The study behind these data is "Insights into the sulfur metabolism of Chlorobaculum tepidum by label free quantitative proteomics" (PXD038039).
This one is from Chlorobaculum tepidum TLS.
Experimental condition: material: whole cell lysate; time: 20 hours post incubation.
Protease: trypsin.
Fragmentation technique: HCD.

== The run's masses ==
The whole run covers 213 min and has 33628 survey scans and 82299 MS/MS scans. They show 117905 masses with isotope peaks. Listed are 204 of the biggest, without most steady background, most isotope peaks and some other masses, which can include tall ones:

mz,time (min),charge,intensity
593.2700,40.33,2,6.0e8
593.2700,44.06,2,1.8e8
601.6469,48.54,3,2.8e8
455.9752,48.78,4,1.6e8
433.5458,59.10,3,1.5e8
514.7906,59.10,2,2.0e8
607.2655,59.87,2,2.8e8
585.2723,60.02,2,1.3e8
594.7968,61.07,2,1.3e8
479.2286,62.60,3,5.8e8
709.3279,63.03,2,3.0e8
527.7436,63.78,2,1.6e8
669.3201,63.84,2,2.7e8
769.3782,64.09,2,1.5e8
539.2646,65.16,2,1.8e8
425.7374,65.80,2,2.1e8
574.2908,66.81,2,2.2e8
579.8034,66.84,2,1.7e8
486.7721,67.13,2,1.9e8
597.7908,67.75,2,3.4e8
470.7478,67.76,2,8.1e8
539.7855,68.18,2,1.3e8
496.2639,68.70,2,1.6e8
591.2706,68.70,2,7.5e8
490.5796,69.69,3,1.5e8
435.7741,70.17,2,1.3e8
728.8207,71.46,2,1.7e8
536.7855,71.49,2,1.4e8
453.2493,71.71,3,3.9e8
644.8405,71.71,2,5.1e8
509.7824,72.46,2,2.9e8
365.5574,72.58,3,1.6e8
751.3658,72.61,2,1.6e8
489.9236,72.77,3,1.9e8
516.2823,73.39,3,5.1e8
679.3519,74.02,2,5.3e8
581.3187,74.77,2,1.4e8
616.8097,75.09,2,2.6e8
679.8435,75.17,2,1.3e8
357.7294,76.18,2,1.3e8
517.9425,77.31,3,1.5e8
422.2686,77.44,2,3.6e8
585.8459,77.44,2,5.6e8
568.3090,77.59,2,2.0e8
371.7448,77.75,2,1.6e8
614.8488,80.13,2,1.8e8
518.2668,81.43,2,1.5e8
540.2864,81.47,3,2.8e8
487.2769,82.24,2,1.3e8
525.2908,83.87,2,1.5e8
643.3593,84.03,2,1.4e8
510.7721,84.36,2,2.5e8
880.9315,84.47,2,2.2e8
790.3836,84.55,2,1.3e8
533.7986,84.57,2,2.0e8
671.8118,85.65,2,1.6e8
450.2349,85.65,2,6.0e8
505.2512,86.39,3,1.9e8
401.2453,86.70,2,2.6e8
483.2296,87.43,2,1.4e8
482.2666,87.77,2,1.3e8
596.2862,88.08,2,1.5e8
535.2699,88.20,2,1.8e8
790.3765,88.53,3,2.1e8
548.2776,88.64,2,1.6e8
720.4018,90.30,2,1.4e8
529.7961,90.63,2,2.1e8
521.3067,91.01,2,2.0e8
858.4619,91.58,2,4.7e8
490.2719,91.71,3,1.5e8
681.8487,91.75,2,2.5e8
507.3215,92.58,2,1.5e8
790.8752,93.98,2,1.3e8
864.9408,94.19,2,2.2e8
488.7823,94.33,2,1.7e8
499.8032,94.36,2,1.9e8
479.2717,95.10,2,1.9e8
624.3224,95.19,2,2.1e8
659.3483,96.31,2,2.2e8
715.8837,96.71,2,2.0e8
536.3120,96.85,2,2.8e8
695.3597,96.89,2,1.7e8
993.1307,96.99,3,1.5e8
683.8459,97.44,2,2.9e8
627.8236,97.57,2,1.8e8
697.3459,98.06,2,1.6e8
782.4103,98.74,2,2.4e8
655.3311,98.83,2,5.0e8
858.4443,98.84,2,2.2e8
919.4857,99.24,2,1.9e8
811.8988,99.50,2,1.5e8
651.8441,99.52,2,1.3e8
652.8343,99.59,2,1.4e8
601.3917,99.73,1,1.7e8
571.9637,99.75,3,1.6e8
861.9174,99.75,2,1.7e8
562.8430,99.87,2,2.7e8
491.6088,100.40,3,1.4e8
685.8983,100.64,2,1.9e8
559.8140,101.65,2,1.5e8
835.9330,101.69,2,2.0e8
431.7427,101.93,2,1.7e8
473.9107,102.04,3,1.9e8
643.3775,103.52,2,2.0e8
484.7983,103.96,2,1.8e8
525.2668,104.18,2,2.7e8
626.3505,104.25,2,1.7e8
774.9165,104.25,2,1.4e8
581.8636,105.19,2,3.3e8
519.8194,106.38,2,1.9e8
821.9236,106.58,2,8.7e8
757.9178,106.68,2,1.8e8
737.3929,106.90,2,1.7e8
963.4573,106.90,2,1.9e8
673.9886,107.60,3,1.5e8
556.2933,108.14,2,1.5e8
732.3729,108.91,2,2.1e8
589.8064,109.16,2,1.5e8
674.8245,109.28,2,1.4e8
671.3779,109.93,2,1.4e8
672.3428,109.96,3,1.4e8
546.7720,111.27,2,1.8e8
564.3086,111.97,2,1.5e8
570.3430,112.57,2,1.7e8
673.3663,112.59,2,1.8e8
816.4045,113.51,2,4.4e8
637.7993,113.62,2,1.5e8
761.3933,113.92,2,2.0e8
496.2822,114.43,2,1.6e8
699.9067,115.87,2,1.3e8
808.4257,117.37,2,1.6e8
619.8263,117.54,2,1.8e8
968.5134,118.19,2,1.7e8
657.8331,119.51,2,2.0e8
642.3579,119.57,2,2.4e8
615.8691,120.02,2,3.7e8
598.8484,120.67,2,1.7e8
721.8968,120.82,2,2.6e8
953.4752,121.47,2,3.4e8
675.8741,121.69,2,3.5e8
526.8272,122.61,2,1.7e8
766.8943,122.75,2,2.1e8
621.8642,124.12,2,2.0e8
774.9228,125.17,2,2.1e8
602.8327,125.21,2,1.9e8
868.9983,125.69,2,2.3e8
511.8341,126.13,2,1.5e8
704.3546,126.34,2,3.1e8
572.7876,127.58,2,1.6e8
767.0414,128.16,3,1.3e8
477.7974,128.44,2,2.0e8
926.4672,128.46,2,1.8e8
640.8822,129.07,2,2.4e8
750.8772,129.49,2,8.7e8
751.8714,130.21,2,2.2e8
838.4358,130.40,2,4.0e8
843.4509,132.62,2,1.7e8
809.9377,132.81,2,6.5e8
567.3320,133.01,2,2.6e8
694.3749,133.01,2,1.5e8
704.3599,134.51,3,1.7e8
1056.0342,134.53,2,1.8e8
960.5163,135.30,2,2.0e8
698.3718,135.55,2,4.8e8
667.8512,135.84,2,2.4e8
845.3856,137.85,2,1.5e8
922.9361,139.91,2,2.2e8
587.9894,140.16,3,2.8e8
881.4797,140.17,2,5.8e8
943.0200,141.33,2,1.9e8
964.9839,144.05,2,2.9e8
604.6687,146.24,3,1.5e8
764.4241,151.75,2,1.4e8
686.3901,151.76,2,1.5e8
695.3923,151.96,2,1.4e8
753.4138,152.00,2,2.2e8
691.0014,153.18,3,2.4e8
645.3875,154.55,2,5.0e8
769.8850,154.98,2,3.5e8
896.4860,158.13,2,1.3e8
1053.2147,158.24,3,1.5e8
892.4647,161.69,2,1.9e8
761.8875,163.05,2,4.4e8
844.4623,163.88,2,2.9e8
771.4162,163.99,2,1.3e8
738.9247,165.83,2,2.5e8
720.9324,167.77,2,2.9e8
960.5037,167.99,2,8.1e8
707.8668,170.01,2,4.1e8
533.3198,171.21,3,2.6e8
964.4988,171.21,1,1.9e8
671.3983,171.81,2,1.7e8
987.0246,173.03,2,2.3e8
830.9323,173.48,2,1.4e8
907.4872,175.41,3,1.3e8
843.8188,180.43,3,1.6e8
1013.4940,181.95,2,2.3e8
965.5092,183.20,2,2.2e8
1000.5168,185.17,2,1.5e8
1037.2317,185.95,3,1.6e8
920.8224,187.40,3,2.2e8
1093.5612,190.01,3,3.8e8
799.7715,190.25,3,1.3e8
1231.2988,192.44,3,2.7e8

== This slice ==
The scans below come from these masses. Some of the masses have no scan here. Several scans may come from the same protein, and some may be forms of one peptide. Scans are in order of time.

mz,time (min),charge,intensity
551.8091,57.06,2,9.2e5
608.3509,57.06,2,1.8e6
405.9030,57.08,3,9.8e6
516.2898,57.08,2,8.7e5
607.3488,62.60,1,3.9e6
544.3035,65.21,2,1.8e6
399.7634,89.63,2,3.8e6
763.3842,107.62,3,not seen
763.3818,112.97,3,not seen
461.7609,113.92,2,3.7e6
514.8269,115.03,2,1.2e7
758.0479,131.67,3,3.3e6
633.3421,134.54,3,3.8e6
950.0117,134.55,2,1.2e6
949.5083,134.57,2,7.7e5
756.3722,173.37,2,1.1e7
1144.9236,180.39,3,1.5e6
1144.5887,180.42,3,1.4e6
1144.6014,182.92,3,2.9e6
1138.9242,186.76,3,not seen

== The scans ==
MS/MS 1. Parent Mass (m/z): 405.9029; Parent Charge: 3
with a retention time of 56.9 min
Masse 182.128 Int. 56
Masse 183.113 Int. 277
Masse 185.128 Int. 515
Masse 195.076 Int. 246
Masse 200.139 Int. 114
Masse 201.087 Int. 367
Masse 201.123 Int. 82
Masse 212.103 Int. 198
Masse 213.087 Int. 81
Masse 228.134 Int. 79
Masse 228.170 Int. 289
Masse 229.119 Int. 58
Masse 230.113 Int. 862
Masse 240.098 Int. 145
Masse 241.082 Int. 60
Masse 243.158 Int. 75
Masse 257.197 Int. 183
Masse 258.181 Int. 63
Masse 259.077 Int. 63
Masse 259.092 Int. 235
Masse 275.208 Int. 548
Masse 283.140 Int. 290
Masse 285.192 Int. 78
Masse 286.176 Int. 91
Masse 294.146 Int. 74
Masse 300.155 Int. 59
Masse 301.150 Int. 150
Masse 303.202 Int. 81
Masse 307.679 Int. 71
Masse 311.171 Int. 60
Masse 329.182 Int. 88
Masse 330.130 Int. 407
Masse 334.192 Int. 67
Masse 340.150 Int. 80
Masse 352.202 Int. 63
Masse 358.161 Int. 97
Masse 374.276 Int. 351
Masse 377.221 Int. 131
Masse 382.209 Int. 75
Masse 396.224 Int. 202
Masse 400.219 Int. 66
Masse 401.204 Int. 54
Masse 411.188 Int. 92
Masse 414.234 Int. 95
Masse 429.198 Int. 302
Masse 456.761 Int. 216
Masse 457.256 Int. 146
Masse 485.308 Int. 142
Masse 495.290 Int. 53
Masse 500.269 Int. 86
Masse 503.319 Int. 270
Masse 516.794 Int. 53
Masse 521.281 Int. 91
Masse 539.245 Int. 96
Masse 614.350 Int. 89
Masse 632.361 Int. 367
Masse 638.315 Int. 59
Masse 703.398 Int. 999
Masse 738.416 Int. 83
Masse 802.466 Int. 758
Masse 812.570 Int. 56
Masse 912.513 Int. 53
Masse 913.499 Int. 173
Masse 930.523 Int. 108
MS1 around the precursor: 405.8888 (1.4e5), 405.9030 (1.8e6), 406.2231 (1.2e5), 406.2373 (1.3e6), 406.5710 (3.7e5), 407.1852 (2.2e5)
Plausible peptides:
* LATQVAEEVKK	99%
Source protein: ATPase, ParA family (CT1852, Q8KBD6)
Annotated peaks:
* 275.208 = y2
* 374.276 = y3
* 503.319 = y4
* 632.361 = y5
* 703.398 = y6
* 352.202 = y6^2
* 802.466 = y7
* 930.523 = y8
* 185.128 = b2
* 286.176 = b3
* 414.234 = b4
* 257.197 = y2-H2O
* 485.308 = y4-H2O
* 243.158 = y4-H2O^2
* 614.350 = y5-H2O
* 307.679 = y5-H2O^2
* 912.513 = y8-H2O
* 913.499 = y8-NH3
* 456.761 = y8-H2O^2
* 457.256 = y8-NH3^2
* 396.224 = b4-H2O
* 495.290 = b5-H2O
* 258.181 = a3
* 200.139 = internal-QV-CO
* 201.087 = internal-AE
* 201.123 = internal-EV-CO
* 212.103 = internal-TQ-H2O
* 228.134 = internal-QV
* 228.170 = internal-VK
* 229.119 = internal-EV
* 230.113 = internal-TQ
* 241.082 = internal-EE-H2O
* 259.092 = internal-EE
* 283.140 = internal-ATQ-H2O
* 300.155 = internal-VAE
* 301.150 = internal-ATQ
* 311.171 = internal-TQV-H2O
* 329.182 = internal-TQV
* 330.130 = internal-AEE
* 340.150 = internal-EEV-H2O
* 358.161 = internal-EEV
* 400.219 = internal-ATQV
* 429.198 = internal-VAEE

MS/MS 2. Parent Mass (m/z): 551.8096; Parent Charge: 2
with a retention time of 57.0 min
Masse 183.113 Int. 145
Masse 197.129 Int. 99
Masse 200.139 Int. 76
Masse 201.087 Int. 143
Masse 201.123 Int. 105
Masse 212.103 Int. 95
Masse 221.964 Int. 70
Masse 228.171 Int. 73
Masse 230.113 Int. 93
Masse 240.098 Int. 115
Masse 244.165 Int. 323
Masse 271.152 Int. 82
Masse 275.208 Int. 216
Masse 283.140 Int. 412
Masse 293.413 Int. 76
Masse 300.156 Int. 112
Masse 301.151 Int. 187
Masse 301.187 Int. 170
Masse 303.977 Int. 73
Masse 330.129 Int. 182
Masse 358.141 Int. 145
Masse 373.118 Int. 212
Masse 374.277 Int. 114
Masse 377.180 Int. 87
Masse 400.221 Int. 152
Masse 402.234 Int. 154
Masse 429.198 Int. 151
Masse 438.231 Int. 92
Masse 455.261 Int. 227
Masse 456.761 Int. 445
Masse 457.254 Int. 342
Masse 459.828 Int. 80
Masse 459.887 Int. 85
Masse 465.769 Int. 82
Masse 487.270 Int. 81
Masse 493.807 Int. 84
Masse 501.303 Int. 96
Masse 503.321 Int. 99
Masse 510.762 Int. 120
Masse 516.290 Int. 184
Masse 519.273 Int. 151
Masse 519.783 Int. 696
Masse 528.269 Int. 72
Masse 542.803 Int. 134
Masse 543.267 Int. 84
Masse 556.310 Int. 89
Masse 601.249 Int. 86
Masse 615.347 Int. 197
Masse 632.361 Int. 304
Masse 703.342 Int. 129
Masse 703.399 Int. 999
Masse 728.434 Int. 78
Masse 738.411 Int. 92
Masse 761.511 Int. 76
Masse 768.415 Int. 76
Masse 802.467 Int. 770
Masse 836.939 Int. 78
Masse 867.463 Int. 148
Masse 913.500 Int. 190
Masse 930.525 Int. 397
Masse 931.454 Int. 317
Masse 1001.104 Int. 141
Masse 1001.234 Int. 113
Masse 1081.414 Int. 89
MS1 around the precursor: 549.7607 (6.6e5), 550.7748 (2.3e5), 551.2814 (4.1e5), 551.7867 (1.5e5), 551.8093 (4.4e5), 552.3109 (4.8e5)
Relative to scan 1, the neutral mass is about 113.08 Da lighter. The two peak together, so the shorter may have broken off the longer in the ion source. Recurring here: that scan's y2, y3, y4, y5, y6, y7 and y8. Shifted by that mass: that scan's b4 to 301.151 (b3 here).
Plausible peptides:
* ATQVAEEVKK	99%
Source protein: ATPase, ParA family (CT1852, Q8KBD6)
Annotated peaks:
* 275.208 = y2
* 374.277 = y3
* 503.321 = y4
* 632.361 = y5
* 703.399 = y6
* 802.467 = y7
* 930.525 = y8
* 465.769 = y8^2
* 516.290 = y9^2
* 301.151 = b3
* 400.221 = b4
* 913.500 = y8-NH3
* 456.761 = y8-H2O^2
* 457.254 = y8-NH3^2
* 283.140 = b3-H2O
* 542.803 = prec-H2O^2
* 201.087 = internal-AE
* 212.103 = internal-TQ-H2O
* 228.171 = internal-VK
* 230.113 = internal-TQ
* 300.156 = internal-VAE
* 330.129 = internal-AEE
* 429.198 = internal-VAEE

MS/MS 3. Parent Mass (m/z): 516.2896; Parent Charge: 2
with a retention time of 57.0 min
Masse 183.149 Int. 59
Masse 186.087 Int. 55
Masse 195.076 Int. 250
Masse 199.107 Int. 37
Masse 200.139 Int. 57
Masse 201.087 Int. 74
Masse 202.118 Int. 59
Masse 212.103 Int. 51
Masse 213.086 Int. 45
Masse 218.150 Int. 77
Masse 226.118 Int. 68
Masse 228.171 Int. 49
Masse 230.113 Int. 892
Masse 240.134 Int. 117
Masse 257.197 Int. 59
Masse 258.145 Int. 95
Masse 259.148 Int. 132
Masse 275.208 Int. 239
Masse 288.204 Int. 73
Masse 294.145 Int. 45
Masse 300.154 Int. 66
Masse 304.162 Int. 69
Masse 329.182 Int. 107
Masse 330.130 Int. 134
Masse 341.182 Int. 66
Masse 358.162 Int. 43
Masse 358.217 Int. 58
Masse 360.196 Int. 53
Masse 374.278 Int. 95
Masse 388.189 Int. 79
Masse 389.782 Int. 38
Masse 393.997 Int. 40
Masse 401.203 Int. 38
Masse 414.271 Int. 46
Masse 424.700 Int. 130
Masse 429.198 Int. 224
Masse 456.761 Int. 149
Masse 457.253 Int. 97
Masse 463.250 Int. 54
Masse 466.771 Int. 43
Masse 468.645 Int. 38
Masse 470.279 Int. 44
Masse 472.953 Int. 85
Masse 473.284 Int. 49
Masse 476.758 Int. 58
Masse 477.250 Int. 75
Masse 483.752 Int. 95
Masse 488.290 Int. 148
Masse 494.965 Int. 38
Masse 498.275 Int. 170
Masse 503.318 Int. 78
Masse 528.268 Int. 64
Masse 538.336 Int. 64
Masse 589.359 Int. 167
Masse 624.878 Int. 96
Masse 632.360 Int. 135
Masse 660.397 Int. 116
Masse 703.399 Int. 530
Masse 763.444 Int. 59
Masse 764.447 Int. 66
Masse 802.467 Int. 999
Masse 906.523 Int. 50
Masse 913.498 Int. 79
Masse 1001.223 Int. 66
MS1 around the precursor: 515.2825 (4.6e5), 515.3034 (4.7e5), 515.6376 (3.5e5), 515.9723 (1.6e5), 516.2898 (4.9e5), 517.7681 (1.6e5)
Relative to scan 2, this peptide measures about 71.04 Da lighter. The two peak together, so the shorter may have broken off the longer in the ion source. The peaks in common include that scan's y2, y3, y4, y5, y6 and y7. Shifted by that mass: scan 2's b3 to 230.113 (b2 here), b4 to 329.182 (b3 here).
Plausible peptides:
* TQVAEEVKK	99%
Source protein: ATPase, ParA family (CT1852, Q8KBD6)
Annotated peaks:
* 275.208 = y2
* 374.278 = y3
* 503.318 = y4
* 632.360 = y5
* 703.399 = y6
* 802.467 = y7
* 230.113 = b2
* 329.182 = b3
* 257.197 = y2-H2O
* 913.498 = y8-NH3
* 456.761 = y8-H2O^2
* 457.253 = y8-NH3^2
* 212.103 = b2-H2O
* 213.086 = b2-NH3
* 202.118 = a2
* 201.087 = internal-AE
* 228.171 = internal-VK
* 300.154 = internal-VAE
* 330.130 = internal-AEE
* 358.162 = internal-EEV
* 429.198 = internal-VAEE

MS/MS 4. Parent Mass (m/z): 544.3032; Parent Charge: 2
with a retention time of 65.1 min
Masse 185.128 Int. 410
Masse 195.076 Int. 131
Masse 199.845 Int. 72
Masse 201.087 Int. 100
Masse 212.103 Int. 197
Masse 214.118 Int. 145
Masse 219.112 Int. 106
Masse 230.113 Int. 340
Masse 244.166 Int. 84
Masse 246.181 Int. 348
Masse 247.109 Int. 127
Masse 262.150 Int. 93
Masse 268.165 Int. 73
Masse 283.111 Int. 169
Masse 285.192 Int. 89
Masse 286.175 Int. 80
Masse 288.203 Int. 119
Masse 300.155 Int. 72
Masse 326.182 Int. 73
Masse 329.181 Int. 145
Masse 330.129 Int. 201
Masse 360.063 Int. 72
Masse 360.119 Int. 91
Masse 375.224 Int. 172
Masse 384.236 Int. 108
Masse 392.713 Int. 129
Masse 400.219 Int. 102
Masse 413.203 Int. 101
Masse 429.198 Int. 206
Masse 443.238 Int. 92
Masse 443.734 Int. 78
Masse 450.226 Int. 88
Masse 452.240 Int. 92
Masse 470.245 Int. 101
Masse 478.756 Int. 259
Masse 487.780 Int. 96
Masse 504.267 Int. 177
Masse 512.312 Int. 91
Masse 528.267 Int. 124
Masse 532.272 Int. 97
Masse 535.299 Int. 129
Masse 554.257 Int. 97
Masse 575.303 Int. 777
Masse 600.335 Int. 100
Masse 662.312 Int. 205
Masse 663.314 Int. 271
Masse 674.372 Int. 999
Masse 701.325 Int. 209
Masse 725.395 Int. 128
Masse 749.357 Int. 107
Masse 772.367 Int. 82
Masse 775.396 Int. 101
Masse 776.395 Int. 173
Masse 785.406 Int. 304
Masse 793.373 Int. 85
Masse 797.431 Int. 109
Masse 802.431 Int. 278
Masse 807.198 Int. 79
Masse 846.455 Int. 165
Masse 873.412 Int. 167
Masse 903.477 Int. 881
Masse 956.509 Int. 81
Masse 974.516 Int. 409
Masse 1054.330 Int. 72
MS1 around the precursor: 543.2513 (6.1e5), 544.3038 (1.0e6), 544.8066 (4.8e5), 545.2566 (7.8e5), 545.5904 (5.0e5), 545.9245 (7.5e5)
Against scan 1, this peptide measures about 128.10 Da lighter. Shared peaks include that scan's b2 and b3. Moved by the same mass: that scan's y3 to 246.181 (y2 here), y4 to 375.224 (y3 here), y5 to 504.267 (y4 here), y6 to 575.303 (y5 here), y7 to 674.372 (y6 here).
Plausible peptides:
* LATQVAEEVK	99%
Source protein: ATPase, ParA family (CT1852, Q8KBD6)
Annotated peaks:
* 246.181 = y2
* 375.224 = y3
* 504.267 = y4
* 575.303 = y5
* 674.372 = y6
* 802.431 = y7
* 903.477 = y8
* 452.240 = y8^2
* 974.516 = y9
* 185.128 = b2
* 286.175 = b3
* 785.406 = y7-NH3
* 392.713 = y7-H2O^2
* 443.238 = y8-H2O^2
* 443.734 = y8-NH3^2
* 956.509 = y9-H2O
* 478.756 = y9-H2O^2
* 268.165 = b3-H2O
* 535.299 = prec-H2O^2
* 201.087 = internal-AE
* 212.103 = internal-TQ-H2O
* 230.113 = internal-TQ
* 300.155 = internal-VAE
* 329.181 = internal-TQV
* 330.129 = internal-AEE
* 400.219 = internal-ATQV
* 429.198 = internal-VAEE
Apparently also in the isolation window: VNTAFYESR (2+), giving b2 214.118, y2 262.150, y4 554.257, y5 701.325, y6 772.367, y7 873.412

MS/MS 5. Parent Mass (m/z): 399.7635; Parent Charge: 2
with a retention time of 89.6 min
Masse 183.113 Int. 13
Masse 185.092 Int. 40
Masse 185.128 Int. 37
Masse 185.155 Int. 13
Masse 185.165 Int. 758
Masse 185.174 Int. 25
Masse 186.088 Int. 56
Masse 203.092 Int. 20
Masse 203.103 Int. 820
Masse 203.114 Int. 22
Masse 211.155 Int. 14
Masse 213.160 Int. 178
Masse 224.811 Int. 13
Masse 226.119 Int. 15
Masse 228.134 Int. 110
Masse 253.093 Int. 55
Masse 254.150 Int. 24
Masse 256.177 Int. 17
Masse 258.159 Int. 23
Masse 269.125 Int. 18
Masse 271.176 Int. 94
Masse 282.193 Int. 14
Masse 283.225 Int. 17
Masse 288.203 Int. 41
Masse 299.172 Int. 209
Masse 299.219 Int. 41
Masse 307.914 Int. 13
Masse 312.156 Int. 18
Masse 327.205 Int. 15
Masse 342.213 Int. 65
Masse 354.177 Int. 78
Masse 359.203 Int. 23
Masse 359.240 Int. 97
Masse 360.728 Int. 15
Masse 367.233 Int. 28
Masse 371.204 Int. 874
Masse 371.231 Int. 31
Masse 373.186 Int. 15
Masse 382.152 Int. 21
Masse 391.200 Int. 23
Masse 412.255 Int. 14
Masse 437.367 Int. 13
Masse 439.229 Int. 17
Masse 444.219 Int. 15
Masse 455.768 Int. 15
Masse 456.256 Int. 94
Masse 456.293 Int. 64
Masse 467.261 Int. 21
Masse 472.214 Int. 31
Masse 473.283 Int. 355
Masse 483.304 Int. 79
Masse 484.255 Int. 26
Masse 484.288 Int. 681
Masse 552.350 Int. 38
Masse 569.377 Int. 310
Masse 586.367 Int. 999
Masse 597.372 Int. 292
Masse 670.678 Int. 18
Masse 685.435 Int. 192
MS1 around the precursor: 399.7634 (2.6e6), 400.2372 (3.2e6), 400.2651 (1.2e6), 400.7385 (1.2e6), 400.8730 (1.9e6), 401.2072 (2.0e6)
Plausible peptides:
* LVINAIR	99%
Source protein: Alcohol dehydrogenase, zinc-containing (CT1275, Q8KCY2)
Annotated peaks:
* 288.203 = y2
* 359.240 = y3
* 473.283 = y4
* 586.367 = y5
* 685.435 = y6
* 213.160 = b2
* 271.176 = y2-NH3
* 342.213 = y3-NH3
* 456.256 = y4-NH3
* 185.165 = a2
* 299.172 = internal-INA
* 327.205 = internal-VIN
* 412.255 = internal-INAI

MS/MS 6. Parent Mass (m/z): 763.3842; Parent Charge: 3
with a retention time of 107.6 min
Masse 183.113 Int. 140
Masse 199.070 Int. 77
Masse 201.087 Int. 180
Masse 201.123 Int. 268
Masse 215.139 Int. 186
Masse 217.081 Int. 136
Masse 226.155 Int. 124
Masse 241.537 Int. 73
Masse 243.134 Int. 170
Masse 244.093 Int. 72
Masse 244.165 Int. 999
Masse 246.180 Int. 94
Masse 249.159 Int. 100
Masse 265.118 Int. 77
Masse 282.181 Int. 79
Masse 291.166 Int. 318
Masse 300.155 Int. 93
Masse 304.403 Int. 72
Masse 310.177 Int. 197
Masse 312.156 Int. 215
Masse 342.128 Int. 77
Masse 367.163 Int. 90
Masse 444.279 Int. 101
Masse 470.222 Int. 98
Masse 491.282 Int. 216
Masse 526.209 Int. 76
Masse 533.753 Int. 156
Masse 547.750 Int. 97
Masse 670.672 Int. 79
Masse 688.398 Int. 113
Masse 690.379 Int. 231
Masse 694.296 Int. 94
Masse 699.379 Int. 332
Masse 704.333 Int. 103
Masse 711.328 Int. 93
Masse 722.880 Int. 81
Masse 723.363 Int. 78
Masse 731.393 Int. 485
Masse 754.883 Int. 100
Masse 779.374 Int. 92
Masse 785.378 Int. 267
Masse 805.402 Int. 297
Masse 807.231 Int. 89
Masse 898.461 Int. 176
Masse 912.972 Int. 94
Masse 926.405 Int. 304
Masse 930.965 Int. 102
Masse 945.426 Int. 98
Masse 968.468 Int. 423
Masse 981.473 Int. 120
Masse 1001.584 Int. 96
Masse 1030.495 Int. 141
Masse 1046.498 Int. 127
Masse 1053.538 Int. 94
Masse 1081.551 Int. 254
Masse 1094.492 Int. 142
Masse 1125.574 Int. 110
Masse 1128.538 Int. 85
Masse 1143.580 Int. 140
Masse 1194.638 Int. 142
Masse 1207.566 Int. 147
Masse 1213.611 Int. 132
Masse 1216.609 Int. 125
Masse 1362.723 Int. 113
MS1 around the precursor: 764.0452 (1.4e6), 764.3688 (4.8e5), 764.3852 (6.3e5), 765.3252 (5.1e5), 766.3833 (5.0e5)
Plausible peptides:
* LSEAPSHGM[Oxidation]PALLYDAQSIGSK	90%
Source protein: ATPase, ParA family (CT1852, Q8KBD6)
Annotated peaks:
* 291.166 = y3
* 491.282 = y5
* 310.177 = y6^2
* 690.379 = y7
* 805.402 = y8
* 968.468 = y9
* 1081.551 = y10
* 1194.638 = y11
* 1362.723 = y13
* 201.123 = b2
* 779.374 = b8
* 926.405 = b9
* 1094.492 = b11
* 547.750 = b11^2
* 1207.566 = b12
* 183.113 = b2-H2O
* 312.156 = b3-H2O
* 704.333 = b7-H2O
* 1030.495 = b11-CH4SO
* 1143.580 = b12-CH4SO
* 282.181 = internal-PAL
* 526.209 = internal-PSHGM[Oxidation]

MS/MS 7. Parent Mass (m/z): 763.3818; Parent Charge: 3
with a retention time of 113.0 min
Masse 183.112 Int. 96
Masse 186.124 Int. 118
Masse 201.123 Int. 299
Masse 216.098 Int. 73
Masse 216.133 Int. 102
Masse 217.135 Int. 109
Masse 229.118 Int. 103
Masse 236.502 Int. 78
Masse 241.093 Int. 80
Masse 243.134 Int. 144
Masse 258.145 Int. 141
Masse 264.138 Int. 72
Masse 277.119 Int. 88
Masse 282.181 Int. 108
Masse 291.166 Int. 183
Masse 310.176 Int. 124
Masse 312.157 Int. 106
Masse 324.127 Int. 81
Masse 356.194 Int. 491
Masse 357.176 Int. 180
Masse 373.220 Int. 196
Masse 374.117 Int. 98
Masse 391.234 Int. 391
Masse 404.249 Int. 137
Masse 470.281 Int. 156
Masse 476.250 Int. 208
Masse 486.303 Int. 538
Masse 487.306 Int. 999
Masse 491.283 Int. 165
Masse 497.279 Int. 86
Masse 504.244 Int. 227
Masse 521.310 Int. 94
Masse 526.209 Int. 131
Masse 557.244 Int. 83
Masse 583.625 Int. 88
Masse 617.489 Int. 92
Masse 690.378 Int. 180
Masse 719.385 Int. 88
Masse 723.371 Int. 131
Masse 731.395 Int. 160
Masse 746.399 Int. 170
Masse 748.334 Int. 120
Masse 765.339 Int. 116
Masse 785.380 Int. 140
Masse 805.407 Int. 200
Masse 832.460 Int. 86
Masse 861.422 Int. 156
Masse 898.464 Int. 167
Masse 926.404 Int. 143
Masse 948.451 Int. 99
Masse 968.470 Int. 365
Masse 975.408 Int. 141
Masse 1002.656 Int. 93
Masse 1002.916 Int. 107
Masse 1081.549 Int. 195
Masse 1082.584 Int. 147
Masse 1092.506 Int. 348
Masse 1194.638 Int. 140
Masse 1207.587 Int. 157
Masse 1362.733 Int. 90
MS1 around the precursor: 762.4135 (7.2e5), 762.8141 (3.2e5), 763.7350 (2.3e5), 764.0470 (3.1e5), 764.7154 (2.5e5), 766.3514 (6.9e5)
Same precursor as scan 6, but 5 min later. The peaks in common include that scan's y5, y6^2, y7, y8, y9, y10, y11 and y13.
Plausible peptides:
* LSEAPSHGM[Oxidation]PALLYDAQSIGSK	99%
Source protein: ATPase, ParA family (CT1852, Q8KBD6)
Annotated peaks:
* 291.166 = y3
* 404.249 = y4
* 491.283 = y5
* 310.176 = y6^2
* 690.378 = y7
* 805.407 = y8
* 968.470 = y9
* 1081.549 = y10
* 1194.638 = y11
* 1362.733 = y13
* 201.123 = b2
* 926.404 = b9
* 1207.587 = b12
* 216.133 = y2-H2O
* 183.112 = b2-H2O
* 312.157 = b3-H2O
* 258.145 = internal-SIG
* 282.181 = internal-PAL
* 526.209 = internal-PSHGM[Oxidation]
Apparently also in the isolation window: VKINANIGNSALGSSIDEEVEK (3+), giving y6 748.334, y7 861.422, y8 948.451, y10 1092.506

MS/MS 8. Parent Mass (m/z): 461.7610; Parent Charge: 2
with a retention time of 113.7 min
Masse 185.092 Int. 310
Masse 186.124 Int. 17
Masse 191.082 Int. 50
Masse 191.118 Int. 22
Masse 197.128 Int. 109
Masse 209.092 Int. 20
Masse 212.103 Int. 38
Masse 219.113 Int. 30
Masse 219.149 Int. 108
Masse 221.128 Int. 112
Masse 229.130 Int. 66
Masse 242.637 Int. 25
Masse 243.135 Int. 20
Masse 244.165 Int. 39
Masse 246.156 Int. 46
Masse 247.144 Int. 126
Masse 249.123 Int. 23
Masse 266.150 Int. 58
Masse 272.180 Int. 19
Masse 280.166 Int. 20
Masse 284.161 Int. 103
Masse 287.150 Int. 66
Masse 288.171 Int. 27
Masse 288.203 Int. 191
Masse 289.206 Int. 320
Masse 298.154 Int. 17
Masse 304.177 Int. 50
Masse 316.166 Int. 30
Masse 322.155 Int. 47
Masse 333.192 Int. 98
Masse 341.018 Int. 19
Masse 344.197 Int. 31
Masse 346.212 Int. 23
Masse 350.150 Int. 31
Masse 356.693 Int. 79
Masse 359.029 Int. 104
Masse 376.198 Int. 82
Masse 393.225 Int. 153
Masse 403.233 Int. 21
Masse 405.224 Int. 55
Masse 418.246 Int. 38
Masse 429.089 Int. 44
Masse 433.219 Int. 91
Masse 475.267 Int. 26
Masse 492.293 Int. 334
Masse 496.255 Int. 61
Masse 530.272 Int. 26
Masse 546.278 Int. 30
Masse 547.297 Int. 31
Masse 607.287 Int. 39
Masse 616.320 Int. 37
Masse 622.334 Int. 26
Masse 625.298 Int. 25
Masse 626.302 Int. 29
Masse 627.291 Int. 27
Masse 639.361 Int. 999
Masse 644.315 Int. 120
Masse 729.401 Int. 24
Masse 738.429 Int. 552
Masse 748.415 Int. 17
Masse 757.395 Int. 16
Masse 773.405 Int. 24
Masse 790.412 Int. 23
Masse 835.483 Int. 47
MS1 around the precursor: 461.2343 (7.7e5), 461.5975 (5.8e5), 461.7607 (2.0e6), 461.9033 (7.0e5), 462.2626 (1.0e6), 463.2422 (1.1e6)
Plausible peptides:
* SPVFVFAR	99%
Source protein: Alcohol dehydrogenase, zinc-containing (CT1275, Q8KCY2)
Annotated peaks:
* 246.156 = y2
* 393.225 = y3
* 492.293 = y4
* 639.361 = y5
* 738.429 = y6
* 835.483 = y7
* 418.246 = y7^2
* 185.092 = b2
* 284.161 = b3
* 229.130 = y2-NH3
* 376.198 = y3-NH3
* 475.267 = y4-NH3
* 622.334 = y5-NH3
* 266.150 = b3-H2O
* 191.118 = internal-FA-CO
* 197.128 = internal-PV
* 219.113 = internal-FA
* 219.149 = internal-VF-CO
* 247.144 = internal-VF
* 344.197 = internal-PVF
* 346.212 = internal-VFV
Apparently also in the isolation window: FREPNLEYWK (3+), giving b2 304.177, y2 333.192, b3 433.219, y3 496.255, b4 530.272, y4 625.298, b5 644.315, b6 757.395

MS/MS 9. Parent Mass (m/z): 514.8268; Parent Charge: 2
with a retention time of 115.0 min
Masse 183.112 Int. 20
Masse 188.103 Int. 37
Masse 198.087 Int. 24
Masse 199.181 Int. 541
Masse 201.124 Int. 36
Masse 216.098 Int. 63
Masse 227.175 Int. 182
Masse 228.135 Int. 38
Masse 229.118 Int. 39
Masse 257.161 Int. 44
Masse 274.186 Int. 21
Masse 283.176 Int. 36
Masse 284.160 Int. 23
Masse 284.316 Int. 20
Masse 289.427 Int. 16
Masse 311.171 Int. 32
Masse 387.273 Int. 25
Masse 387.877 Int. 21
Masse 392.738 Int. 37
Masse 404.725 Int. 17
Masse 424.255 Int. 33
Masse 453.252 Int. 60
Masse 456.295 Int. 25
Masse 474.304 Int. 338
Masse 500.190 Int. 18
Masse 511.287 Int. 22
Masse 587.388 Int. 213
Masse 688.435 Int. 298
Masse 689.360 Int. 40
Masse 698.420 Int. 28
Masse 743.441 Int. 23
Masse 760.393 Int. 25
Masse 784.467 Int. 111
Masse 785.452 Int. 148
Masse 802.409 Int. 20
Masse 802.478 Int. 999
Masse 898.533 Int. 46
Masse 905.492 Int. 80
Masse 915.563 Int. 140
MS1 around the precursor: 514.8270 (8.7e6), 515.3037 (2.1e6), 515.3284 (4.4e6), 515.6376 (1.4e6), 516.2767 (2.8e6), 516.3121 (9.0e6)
Plausible peptides:
* LLNTISIVR	99%
Source protein: ATPase, ParA family (CT1852, Q8KBD6)
Annotated peaks:
* 274.186 = y2
* 387.273 = y3
* 474.304 = y4
* 587.388 = y5
* 688.435 = y6
* 802.478 = y7
* 915.563 = y8
* 227.175 = b2
* 257.161 = y2-NH3
* 456.295 = y4-H2O
* 784.467 = y7-H2O
* 785.452 = y7-NH3
* 392.738 = y7-H2O^2
* 898.533 = y8-NH3
* 424.255 = b4-H2O
* 199.181 = a2
* 183.112 = internal-IS-H2O
* 188.103 = internal-NT-CO
* 198.087 = internal-NT-H2O
* 201.124 = internal-IS
* 216.098 = internal-NT
* 228.135 = internal-LN

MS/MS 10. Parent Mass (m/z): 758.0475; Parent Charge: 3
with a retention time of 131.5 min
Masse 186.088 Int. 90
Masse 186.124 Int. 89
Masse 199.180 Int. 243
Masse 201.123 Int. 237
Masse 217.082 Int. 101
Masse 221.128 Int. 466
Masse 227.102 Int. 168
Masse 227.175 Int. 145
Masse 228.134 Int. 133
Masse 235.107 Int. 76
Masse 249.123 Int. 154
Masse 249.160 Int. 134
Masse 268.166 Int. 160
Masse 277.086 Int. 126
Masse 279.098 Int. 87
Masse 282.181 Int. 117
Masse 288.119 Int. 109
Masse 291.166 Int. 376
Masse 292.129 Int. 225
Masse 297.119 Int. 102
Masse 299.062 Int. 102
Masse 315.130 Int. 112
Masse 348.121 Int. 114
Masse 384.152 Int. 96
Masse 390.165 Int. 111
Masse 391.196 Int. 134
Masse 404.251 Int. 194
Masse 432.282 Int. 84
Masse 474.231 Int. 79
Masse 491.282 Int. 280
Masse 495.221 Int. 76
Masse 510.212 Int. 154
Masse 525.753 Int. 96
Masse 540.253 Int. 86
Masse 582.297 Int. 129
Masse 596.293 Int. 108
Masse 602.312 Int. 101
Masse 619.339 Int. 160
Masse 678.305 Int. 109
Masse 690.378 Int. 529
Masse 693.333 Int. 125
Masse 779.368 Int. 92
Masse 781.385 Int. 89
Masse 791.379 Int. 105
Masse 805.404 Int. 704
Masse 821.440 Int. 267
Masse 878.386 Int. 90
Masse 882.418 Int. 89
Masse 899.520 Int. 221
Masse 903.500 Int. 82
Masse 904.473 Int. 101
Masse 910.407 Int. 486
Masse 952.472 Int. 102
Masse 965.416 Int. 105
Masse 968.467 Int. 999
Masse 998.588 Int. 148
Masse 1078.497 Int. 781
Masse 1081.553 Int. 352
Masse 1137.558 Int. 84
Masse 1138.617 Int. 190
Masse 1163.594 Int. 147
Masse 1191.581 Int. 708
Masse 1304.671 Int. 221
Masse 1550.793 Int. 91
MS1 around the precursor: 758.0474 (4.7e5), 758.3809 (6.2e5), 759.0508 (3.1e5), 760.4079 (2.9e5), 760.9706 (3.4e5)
Compared with scan 7, this peptide measures about 16.00 Da lighter. Recurring here: that scan's b2, y3, y4, y5, y7, y8, y9 and y10. Shifted by that mass: scan 7's b9 to 910.407, b12 to 1191.581.
Plausible peptides:
* LSEAPSHGMPALLYDAQSIGSK	99%
Source protein: ATPase, ParA family (CT1852, Q8KBD6)
Annotated peaks:
* 291.166 = y3
* 404.251 = y4
* 491.282 = y5
* 619.339 = y6
* 690.378 = y7
* 805.404 = y8
* 968.467 = y9
* 1081.553 = y10
* 1550.793 = y15
* 201.123 = b2
* 779.368 = b8
* 910.407 = b9
* 1078.497 = b11
* 1191.581 = b12
* 596.293 = b12^2
* 1304.671 = b13
* 602.312 = y6-NH3
* 882.418 = b17-H2O^2
* 1163.594 = a12
* 199.180 = internal-LL-CO
* 217.082 = internal-SE
* 227.175 = internal-LL
* 279.098 = internal-YD
* 282.181 = internal-PAL
* 288.119 = internal-SEA
* 315.130 = internal-DAQ
* 510.212 = internal-PSHGM
Apparently also in the isolation window: M[Oxidation]EAGIVPADALATIK (2+), giving b2 277.086, b3 348.121, y4 432.282, y9 899.520, y10 998.588

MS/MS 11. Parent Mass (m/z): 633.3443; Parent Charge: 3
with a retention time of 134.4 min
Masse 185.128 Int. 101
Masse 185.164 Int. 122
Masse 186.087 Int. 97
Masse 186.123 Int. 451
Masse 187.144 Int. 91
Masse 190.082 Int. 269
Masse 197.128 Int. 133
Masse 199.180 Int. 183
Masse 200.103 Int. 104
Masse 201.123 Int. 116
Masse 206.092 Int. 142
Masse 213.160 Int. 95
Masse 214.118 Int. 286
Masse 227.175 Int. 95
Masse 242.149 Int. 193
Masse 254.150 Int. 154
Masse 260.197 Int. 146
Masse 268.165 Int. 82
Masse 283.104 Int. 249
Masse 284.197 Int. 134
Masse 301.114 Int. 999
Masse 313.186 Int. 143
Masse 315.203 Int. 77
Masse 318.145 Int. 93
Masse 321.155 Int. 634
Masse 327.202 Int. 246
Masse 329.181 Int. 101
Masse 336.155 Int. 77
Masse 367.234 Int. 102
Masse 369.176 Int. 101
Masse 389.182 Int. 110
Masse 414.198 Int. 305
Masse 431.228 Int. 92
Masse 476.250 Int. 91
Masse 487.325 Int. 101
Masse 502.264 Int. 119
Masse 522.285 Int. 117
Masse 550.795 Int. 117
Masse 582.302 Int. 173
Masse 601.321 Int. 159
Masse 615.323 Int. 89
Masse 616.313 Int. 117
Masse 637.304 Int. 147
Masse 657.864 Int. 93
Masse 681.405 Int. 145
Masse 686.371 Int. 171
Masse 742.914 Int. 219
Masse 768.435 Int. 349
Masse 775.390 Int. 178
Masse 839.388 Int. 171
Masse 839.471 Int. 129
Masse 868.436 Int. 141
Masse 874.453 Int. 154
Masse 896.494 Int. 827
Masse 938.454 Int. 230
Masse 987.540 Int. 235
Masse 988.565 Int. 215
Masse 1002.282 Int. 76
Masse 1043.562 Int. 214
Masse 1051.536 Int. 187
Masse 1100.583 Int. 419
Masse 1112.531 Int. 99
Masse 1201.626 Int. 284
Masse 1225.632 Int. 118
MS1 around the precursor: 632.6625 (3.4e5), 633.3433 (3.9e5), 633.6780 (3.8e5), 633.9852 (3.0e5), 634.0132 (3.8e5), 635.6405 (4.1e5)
Plausible peptides:
* DGQILGLTGFGASGHQVLK	99%
Source protein: Alcohol dehydrogenase, zinc-containing (CT1275, Q8KCY2)
Annotated peaks:
* 260.197 = y2
* 487.325 = y4
* 681.405 = y6
* 768.435 = y7
* 839.471 = y8
* 896.494 = y9
* 1043.562 = y10
* 522.285 = y10^2
* 1100.583 = y11
* 550.795 = y11^2
* 1201.626 = y12
* 601.321 = y12^2
* 657.864 = y13^2
* 686.371 = y14^2
* 742.914 = y15^2
* 301.114 = b3
* 414.198 = b4
* 283.104 = b3-H2O
* 185.164 = internal-VL-CO
* 186.087 = internal-GQ
* 199.180 = internal-IL-CO
* 213.160 = internal-VL
* 227.175 = internal-IL
* 242.149 = internal-QI
* 284.197 = internal-ILG
* 329.181 = internal-GLTG

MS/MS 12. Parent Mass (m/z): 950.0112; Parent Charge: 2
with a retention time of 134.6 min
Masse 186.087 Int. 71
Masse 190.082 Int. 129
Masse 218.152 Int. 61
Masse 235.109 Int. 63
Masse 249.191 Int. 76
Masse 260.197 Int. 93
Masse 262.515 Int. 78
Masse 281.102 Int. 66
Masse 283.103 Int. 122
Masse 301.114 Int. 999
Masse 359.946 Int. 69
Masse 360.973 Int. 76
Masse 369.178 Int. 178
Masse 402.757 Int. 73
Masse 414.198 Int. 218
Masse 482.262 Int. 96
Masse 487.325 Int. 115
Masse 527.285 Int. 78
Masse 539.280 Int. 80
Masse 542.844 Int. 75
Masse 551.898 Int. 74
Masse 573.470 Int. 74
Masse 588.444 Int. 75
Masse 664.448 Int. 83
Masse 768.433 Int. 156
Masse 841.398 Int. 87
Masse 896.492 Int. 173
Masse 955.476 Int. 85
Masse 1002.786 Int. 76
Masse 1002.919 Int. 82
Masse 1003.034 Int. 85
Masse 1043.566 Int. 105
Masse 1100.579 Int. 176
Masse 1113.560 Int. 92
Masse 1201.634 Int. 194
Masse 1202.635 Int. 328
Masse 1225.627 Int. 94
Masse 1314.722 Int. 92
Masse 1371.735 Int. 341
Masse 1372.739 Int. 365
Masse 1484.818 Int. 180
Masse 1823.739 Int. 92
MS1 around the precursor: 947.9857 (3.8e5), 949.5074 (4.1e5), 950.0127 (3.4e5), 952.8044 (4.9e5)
Plausible peptides:
* DGQILGLTGFGASGHQVLK with an M+1 precursor	99%
Source protein: Alcohol dehydrogenase, zinc-containing (CT1275, Q8KCY2)
Annotated peaks:
* 260.197 = y2
* 487.325 = y4
* 768.433 = y7
* 896.492 = y9
* 1043.566 = y10
* 1100.579 = y11
* 1201.634 = y12
* 1314.722 = y13
* 1371.735 = y14
* 1484.818 = y15
* 301.114 = b3
* 414.198 = b4
* 527.285 = b5
* 283.103 = b3-H2O
* 1113.560 = b12-NH3
* 186.087 = internal-GQ
* 1202.635 = y12 isotope
* 1372.739 = y14 isotope

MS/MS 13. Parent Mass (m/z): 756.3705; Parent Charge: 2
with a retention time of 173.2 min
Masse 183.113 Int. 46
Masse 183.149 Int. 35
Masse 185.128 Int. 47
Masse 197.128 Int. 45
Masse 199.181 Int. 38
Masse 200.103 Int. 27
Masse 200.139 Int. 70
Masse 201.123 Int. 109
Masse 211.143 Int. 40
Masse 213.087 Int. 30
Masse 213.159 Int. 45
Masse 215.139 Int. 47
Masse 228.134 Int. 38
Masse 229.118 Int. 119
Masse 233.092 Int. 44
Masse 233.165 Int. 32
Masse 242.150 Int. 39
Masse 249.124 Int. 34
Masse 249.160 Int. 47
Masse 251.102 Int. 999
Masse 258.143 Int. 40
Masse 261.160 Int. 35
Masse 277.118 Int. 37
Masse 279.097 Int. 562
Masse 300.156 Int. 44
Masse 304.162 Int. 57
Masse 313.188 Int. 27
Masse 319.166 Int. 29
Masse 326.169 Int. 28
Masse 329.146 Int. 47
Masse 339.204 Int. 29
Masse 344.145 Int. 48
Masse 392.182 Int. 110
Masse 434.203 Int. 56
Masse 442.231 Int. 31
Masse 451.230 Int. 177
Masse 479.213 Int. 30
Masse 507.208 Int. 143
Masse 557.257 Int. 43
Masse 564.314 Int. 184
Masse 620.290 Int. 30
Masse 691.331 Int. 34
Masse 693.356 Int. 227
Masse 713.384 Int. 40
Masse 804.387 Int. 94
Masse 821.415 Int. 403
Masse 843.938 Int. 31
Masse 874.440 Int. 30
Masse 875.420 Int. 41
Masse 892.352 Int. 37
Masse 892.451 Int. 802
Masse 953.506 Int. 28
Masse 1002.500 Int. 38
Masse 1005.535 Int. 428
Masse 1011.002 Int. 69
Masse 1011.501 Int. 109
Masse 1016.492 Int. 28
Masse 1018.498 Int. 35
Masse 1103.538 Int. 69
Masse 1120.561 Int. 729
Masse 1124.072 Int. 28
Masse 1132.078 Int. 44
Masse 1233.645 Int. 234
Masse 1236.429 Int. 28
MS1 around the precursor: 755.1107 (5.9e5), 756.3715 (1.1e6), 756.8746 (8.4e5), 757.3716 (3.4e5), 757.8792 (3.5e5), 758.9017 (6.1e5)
Plausible peptides:
* DYLDLAQEIFER	99%
Source protein: ATPase, ParA family (CT1852, Q8KBD6)
Annotated peaks:
* 304.162 = y2
* 451.230 = y3
* 564.314 = y4
* 693.356 = y5
* 821.415 = y6
* 892.451 = y7
* 1005.535 = y8
* 1120.561 = y9
* 1233.645 = y10
* 279.097 = b2
* 392.182 = b3
* 507.208 = b4
* 620.290 = b5
* 691.331 = b6
* 434.203 = y3-NH3
* 804.387 = y6-NH3
* 874.440 = y7-H2O
* 875.420 = y7-NH3
* 1103.538 = y9-NH3
* 251.102 = a2
* 479.213 = a4
* 185.128 = internal-LA
* 200.103 = internal-AQ
* 201.123 = internal-LD-CO
* 229.118 = internal-LD
* 233.165 = internal-IF-CO
* 249.124 = internal-FE-CO
* 261.160 = internal-IF
* 277.118 = internal-FE
* 300.156 = internal-DLA
* 313.188 = internal-LAQ
* 329.146 = internal-AQE
* 442.231 = internal-LAQE

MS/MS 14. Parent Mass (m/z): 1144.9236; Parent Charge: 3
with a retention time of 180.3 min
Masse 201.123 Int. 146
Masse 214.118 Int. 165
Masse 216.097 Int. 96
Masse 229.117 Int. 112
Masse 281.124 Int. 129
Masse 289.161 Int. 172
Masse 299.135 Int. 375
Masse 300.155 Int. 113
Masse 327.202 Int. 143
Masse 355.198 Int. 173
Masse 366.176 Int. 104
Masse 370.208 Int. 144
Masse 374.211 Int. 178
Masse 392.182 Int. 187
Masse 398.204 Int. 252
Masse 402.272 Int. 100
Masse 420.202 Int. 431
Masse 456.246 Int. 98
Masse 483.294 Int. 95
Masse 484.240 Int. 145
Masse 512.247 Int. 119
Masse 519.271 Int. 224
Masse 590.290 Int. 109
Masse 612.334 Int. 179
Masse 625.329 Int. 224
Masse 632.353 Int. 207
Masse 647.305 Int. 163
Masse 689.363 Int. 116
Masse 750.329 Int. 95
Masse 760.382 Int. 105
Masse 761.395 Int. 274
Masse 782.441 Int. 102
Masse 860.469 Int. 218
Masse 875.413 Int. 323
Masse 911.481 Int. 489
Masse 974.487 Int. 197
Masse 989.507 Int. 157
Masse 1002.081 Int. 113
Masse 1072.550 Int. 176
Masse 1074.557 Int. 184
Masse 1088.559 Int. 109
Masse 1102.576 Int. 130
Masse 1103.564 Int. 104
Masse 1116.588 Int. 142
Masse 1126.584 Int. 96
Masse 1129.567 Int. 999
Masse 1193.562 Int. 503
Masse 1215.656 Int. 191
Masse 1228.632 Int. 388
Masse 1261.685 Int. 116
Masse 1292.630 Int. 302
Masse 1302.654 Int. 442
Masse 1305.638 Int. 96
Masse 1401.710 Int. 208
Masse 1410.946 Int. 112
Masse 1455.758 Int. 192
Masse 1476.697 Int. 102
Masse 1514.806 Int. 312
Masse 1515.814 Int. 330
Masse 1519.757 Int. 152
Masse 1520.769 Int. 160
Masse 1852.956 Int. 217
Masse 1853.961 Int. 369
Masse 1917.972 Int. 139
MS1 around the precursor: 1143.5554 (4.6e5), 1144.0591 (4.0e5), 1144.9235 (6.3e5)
Plausible peptides:
* DAIKPSGLEYLDVLPSNVNLVGM[Oxidation]EVELVNMR with an M+2 precursor	75%
* DAIKPSGLEYLDVLPSN[Deamidated]VNLVGM[Oxidation]EVELVNMR with an M+1 precursor	25%
A deamidated peptide is hard to tell from a heavier isotope of the unmodified one.
Source protein: ATPase, ParA family (CT1852, Q8KBD6)
Annotated peaks for the leading candidate:
* 420.202 = y3
* 519.271 = y4
* 632.353 = y5
* 761.395 = y6
* 860.469 = y7
* 989.507 = y8
* 1193.562 = y10
* 1292.630 = y11
* 1519.757 = y13
* 760.382 = y13^2
* 300.155 = b3
* 612.334 = b6
* 782.441 = b8
* 911.481 = b9
* 456.246 = b9^2
* 1302.654 = b12
* 1514.806 = b14
* 1072.550 = y9-CH4SO
* 1129.567 = y10-CH4SO
* 1228.632 = y11-CH4SO
* 1455.758 = y13-CH4SO
* 1852.956 = y17-CH4SO
* 281.124 = internal-PSN-H2O
* 299.135 = internal-PSN
* 327.202 = internal-VNL
* 355.198 = internal-PSGL
* 370.208 = internal-KPSG
* 392.182 = internal-YLD
* 398.204 = internal-PSNV
* 484.240 = internal-PSGLE
* 512.247 = internal-PSNVN
* 625.329 = internal-PSNVNL
* 647.305 = internal-PSGLEY
* 1515.814 = b14 isotope
* 1520.769 = y13 isotope
* 1853.961 = y17-CH4SO isotope

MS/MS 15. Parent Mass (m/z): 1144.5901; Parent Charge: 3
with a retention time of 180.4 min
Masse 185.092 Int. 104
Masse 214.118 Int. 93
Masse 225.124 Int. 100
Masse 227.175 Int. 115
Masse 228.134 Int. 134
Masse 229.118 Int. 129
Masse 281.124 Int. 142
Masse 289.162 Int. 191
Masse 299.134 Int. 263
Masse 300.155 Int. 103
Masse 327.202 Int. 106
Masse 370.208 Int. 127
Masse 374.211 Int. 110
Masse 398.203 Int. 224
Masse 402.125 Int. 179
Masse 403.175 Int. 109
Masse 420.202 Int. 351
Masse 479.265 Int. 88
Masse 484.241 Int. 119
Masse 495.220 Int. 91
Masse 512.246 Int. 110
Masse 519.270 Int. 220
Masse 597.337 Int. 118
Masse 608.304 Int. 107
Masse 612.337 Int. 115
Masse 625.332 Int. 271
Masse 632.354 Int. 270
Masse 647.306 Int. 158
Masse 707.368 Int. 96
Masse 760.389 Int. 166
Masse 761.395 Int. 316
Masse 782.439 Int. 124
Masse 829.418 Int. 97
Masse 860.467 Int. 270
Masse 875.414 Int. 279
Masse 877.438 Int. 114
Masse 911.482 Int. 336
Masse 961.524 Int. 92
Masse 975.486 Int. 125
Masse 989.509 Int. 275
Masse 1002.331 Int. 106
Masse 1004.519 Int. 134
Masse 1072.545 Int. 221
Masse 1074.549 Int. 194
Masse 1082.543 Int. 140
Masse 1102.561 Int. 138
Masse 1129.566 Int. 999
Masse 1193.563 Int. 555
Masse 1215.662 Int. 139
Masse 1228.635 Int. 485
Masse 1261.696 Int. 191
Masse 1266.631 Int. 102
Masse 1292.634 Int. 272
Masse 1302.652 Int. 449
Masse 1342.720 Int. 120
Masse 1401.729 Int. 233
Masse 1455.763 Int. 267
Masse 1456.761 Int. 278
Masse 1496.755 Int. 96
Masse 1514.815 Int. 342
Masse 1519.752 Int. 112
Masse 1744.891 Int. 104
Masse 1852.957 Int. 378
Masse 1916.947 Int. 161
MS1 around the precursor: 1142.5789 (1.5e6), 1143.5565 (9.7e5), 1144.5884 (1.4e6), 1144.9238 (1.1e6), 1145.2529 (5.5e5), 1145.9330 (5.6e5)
Plausible peptides:
* DAIKPSGLEYLDVLPSNVNLVGM[Oxidation]EVELVNMR with an M+1 precursor	95%
Source protein: ATPase, ParA family (CT1852, Q8KBD6)
Annotated peaks:
* 420.202 = y3
* 519.270 = y4
* 632.354 = y5
* 761.395 = y6
* 860.467 = y7
* 989.509 = y8
* 1193.563 = y10
* 1292.634 = y11
* 1519.752 = y13
* 760.389 = y13^2
* 1916.947 = y17
* 300.155 = b3
* 612.337 = b6
* 782.439 = b8
* 911.482 = b9
* 1074.549 = b10
* 1302.652 = b12
* 1401.729 = b13
* 1514.815 = b14
* 1456.761 = b27^2
* 403.175 = y3-NH3
* 1072.545 = y9-CH4SO
* 1129.566 = y10-CH4SO
* 1228.635 = y11-CH4SO
* 1455.763 = y13-CH4SO
* 1852.957 = y17-CH4SO
* 1004.519 = b19-H2O^2
* 185.092 = internal-PS
* 214.118 = internal-NV
* 228.134 = internal-NL
* 229.118 = internal-LD
* 281.124 = internal-PSN-H2O
* 299.134 = internal-PSN
* 327.202 = internal-VNL
* 370.208 = internal-KPSG
* 398.203 = internal-PSNV
* 484.241 = internal-PSGLE
* 512.246 = internal-PSNVN
* 625.332 = internal-PSNVNL
* 647.306 = internal-PSGLEY

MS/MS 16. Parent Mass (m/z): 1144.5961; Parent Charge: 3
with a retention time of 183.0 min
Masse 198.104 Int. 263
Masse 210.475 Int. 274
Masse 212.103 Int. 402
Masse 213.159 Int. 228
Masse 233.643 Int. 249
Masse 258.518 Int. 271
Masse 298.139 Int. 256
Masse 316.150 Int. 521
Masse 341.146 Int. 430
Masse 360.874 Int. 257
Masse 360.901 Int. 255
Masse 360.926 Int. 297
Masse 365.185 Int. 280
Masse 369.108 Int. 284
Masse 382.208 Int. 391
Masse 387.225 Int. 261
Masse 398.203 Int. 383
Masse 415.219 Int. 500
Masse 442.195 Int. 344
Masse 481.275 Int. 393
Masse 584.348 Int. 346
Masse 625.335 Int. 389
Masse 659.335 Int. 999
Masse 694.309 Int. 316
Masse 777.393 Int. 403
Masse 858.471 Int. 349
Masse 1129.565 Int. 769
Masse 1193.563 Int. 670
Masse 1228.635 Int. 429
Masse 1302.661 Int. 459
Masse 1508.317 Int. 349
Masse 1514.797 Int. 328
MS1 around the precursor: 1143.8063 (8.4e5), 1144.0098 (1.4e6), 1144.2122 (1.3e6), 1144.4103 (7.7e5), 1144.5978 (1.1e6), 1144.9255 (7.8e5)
Plausible peptides:
* DAIKPSGLEYLDVLPSNVNLVGMEVELVNM[Oxidation]R with an M+1 precursor	55%
Source protein: ATPase, ParA family (CT1852, Q8KBD6), if the peptide is right
Annotated peaks:
* 777.393 = y6
* 1193.563 = y10
* 1302.661 = b12
* 1514.797 = b14
* 584.348 = y5-CH4SO
* 1129.565 = y10-CH4SO
* 1228.635 = y11-CH4SO

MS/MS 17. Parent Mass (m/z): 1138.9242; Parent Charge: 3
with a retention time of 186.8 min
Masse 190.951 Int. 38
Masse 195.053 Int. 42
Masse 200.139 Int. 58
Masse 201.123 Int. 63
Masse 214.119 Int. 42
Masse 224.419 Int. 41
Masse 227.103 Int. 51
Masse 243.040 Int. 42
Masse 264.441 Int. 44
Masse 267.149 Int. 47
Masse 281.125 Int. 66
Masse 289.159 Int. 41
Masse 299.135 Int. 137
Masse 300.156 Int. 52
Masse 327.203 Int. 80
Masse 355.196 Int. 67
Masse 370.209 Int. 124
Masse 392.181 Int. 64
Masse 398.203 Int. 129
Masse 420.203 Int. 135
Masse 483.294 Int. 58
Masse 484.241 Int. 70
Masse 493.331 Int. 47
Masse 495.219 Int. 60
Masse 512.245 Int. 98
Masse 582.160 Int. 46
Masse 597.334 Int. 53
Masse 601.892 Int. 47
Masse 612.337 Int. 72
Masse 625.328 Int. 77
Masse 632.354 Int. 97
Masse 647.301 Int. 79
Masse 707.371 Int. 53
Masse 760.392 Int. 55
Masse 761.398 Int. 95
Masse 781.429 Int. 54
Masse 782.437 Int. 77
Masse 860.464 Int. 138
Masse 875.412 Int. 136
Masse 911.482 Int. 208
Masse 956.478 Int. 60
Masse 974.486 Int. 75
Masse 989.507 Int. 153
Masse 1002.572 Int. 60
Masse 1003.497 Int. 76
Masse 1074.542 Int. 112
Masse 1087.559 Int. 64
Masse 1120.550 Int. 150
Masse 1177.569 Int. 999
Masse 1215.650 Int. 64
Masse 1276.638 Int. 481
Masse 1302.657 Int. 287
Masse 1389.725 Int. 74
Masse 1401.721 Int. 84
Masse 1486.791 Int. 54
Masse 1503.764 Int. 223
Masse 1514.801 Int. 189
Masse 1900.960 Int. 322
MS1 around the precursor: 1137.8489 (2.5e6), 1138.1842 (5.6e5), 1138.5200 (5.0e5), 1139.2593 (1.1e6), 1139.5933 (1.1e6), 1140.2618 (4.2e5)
Plausible peptides:
* DAIKPSGLEYLDVLPSNVNLVGMEVELVNMR	99%
Source protein: ATPase, ParA family (CT1852, Q8KBD6)
Annotated peaks:
* 420.203 = y3
* 632.354 = y5
* 761.398 = y6
* 860.464 = y7
* 989.507 = y8
* 1120.550 = y9
* 1177.569 = y10
* 1276.638 = y11
* 1389.725 = y12
* 1503.764 = y13
* 1900.960 = y17
* 300.156 = b3
* 612.337 = b6
* 782.437 = b8
* 911.482 = b9
* 1074.542 = b10
* 1302.657 = b12
* 1401.721 = b13
* 1514.801 = b14
* 214.119 = internal-NV
* 281.125 = internal-PSN-H2O
* 299.135 = internal-PSN
* 327.203 = internal-VNL
* 355.196 = internal-PSGL
* 370.209 = internal-KPSG
* 392.181 = internal-YLD
* 398.203 = internal-PSNV
* 484.241 = internal-PSGLE
* 512.245 = internal-PSNVN
* 625.328 = internal-PSNVNL
* 647.301 = internal-PSGLEY

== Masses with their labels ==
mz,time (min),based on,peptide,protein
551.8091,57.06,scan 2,ATQVAEEVKK,"ATPase, ParA family (Q8KBD6)"
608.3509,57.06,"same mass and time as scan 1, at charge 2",LATQVAEEVKK,"ATPase, ParA family (Q8KBD6)"
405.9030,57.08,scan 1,LATQVAEEVKK,"ATPase, ParA family (Q8KBD6)"
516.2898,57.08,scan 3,TQVAEEVKK,"ATPase, ParA family (Q8KBD6)"
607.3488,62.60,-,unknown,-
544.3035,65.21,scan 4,LATQVAEEVK,"ATPase, ParA family (Q8KBD6)"
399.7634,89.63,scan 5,LVINAIR,"Alcohol dehydrogenase, zinc-containing (Q8KCY2)"
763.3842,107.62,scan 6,LSEAPSHGM[Oxidation]PALLYDAQSIGSK,"ATPase, ParA family (Q8KBD6)"
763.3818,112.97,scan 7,LSEAPSHGM[Oxidation]PALLYDAQSIGSK,"ATPase, ParA family (Q8KBD6)"
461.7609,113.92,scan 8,SPVFVFAR,"Alcohol dehydrogenase, zinc-containing (Q8KCY2)"
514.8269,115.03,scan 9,LLNTISIVR,"ATPase, ParA family (Q8KBD6)"
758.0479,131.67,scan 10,LSEAPSHGMPALLYDAQSIGSK,"ATPase, ParA family (Q8KBD6)"
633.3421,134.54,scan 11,DGQILGLTGFGASGHQVLK,"Alcohol dehydrogenase, zinc-containing (Q8KCY2)"
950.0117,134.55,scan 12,DGQILGLTGFGASGHQVLK with an M+1 precursor,"Alcohol dehydrogenase, zinc-containing (Q8KCY2)"
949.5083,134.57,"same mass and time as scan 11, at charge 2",DGQILGLTGFGASGHQVLK,"Alcohol dehydrogenase, zinc-containing (Q8KCY2)"
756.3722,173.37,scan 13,DYLDLAQEIFER,"ATPase, ParA family (Q8KBD6)"
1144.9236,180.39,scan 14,DAIKPSGLEYLDVLPSNVNLVGM[Oxidation]EVELVNMR with an M+2 precursor (uncertain),"ATPase, ParA family (Q8KBD6)"
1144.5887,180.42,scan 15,DAIKPSGLEYLDVLPSNVNLVGM[Oxidation]EVELVNMR with an M+1 precursor,"ATPase, ParA family (Q8KBD6)"
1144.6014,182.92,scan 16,DAIKPSGLEYLDVLPSNVNLVGMEVELVNM[Oxidation]R with an M+1 precursor (uncertain),"ATPase, ParA family (Q8KBD6), if the peptide is right"
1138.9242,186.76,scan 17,DAIKPSGLEYLDVLPSNVNLVGMEVELVNMR,"ATPase, ParA family (Q8KBD6)"

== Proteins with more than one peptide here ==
- Scans 1, 2, 3, 4, 6, 7, 9, 10, 13, 14, 15 and 17: 8 peptides of ATPase, ParA family (CT1852, Q8KBD6). These scans cover residues 73-103, 162-170, 193-203 and 220-253 of its 265 residues. Scan 16 may belong here too.
- Scans 5, 8, 11 and 12: 3 peptides of Alcohol dehydrogenase, zinc-containing (CT1275, Q8KCY2). These scans cover residues 166-184, 193-200 and 253-259 of its 338 residues.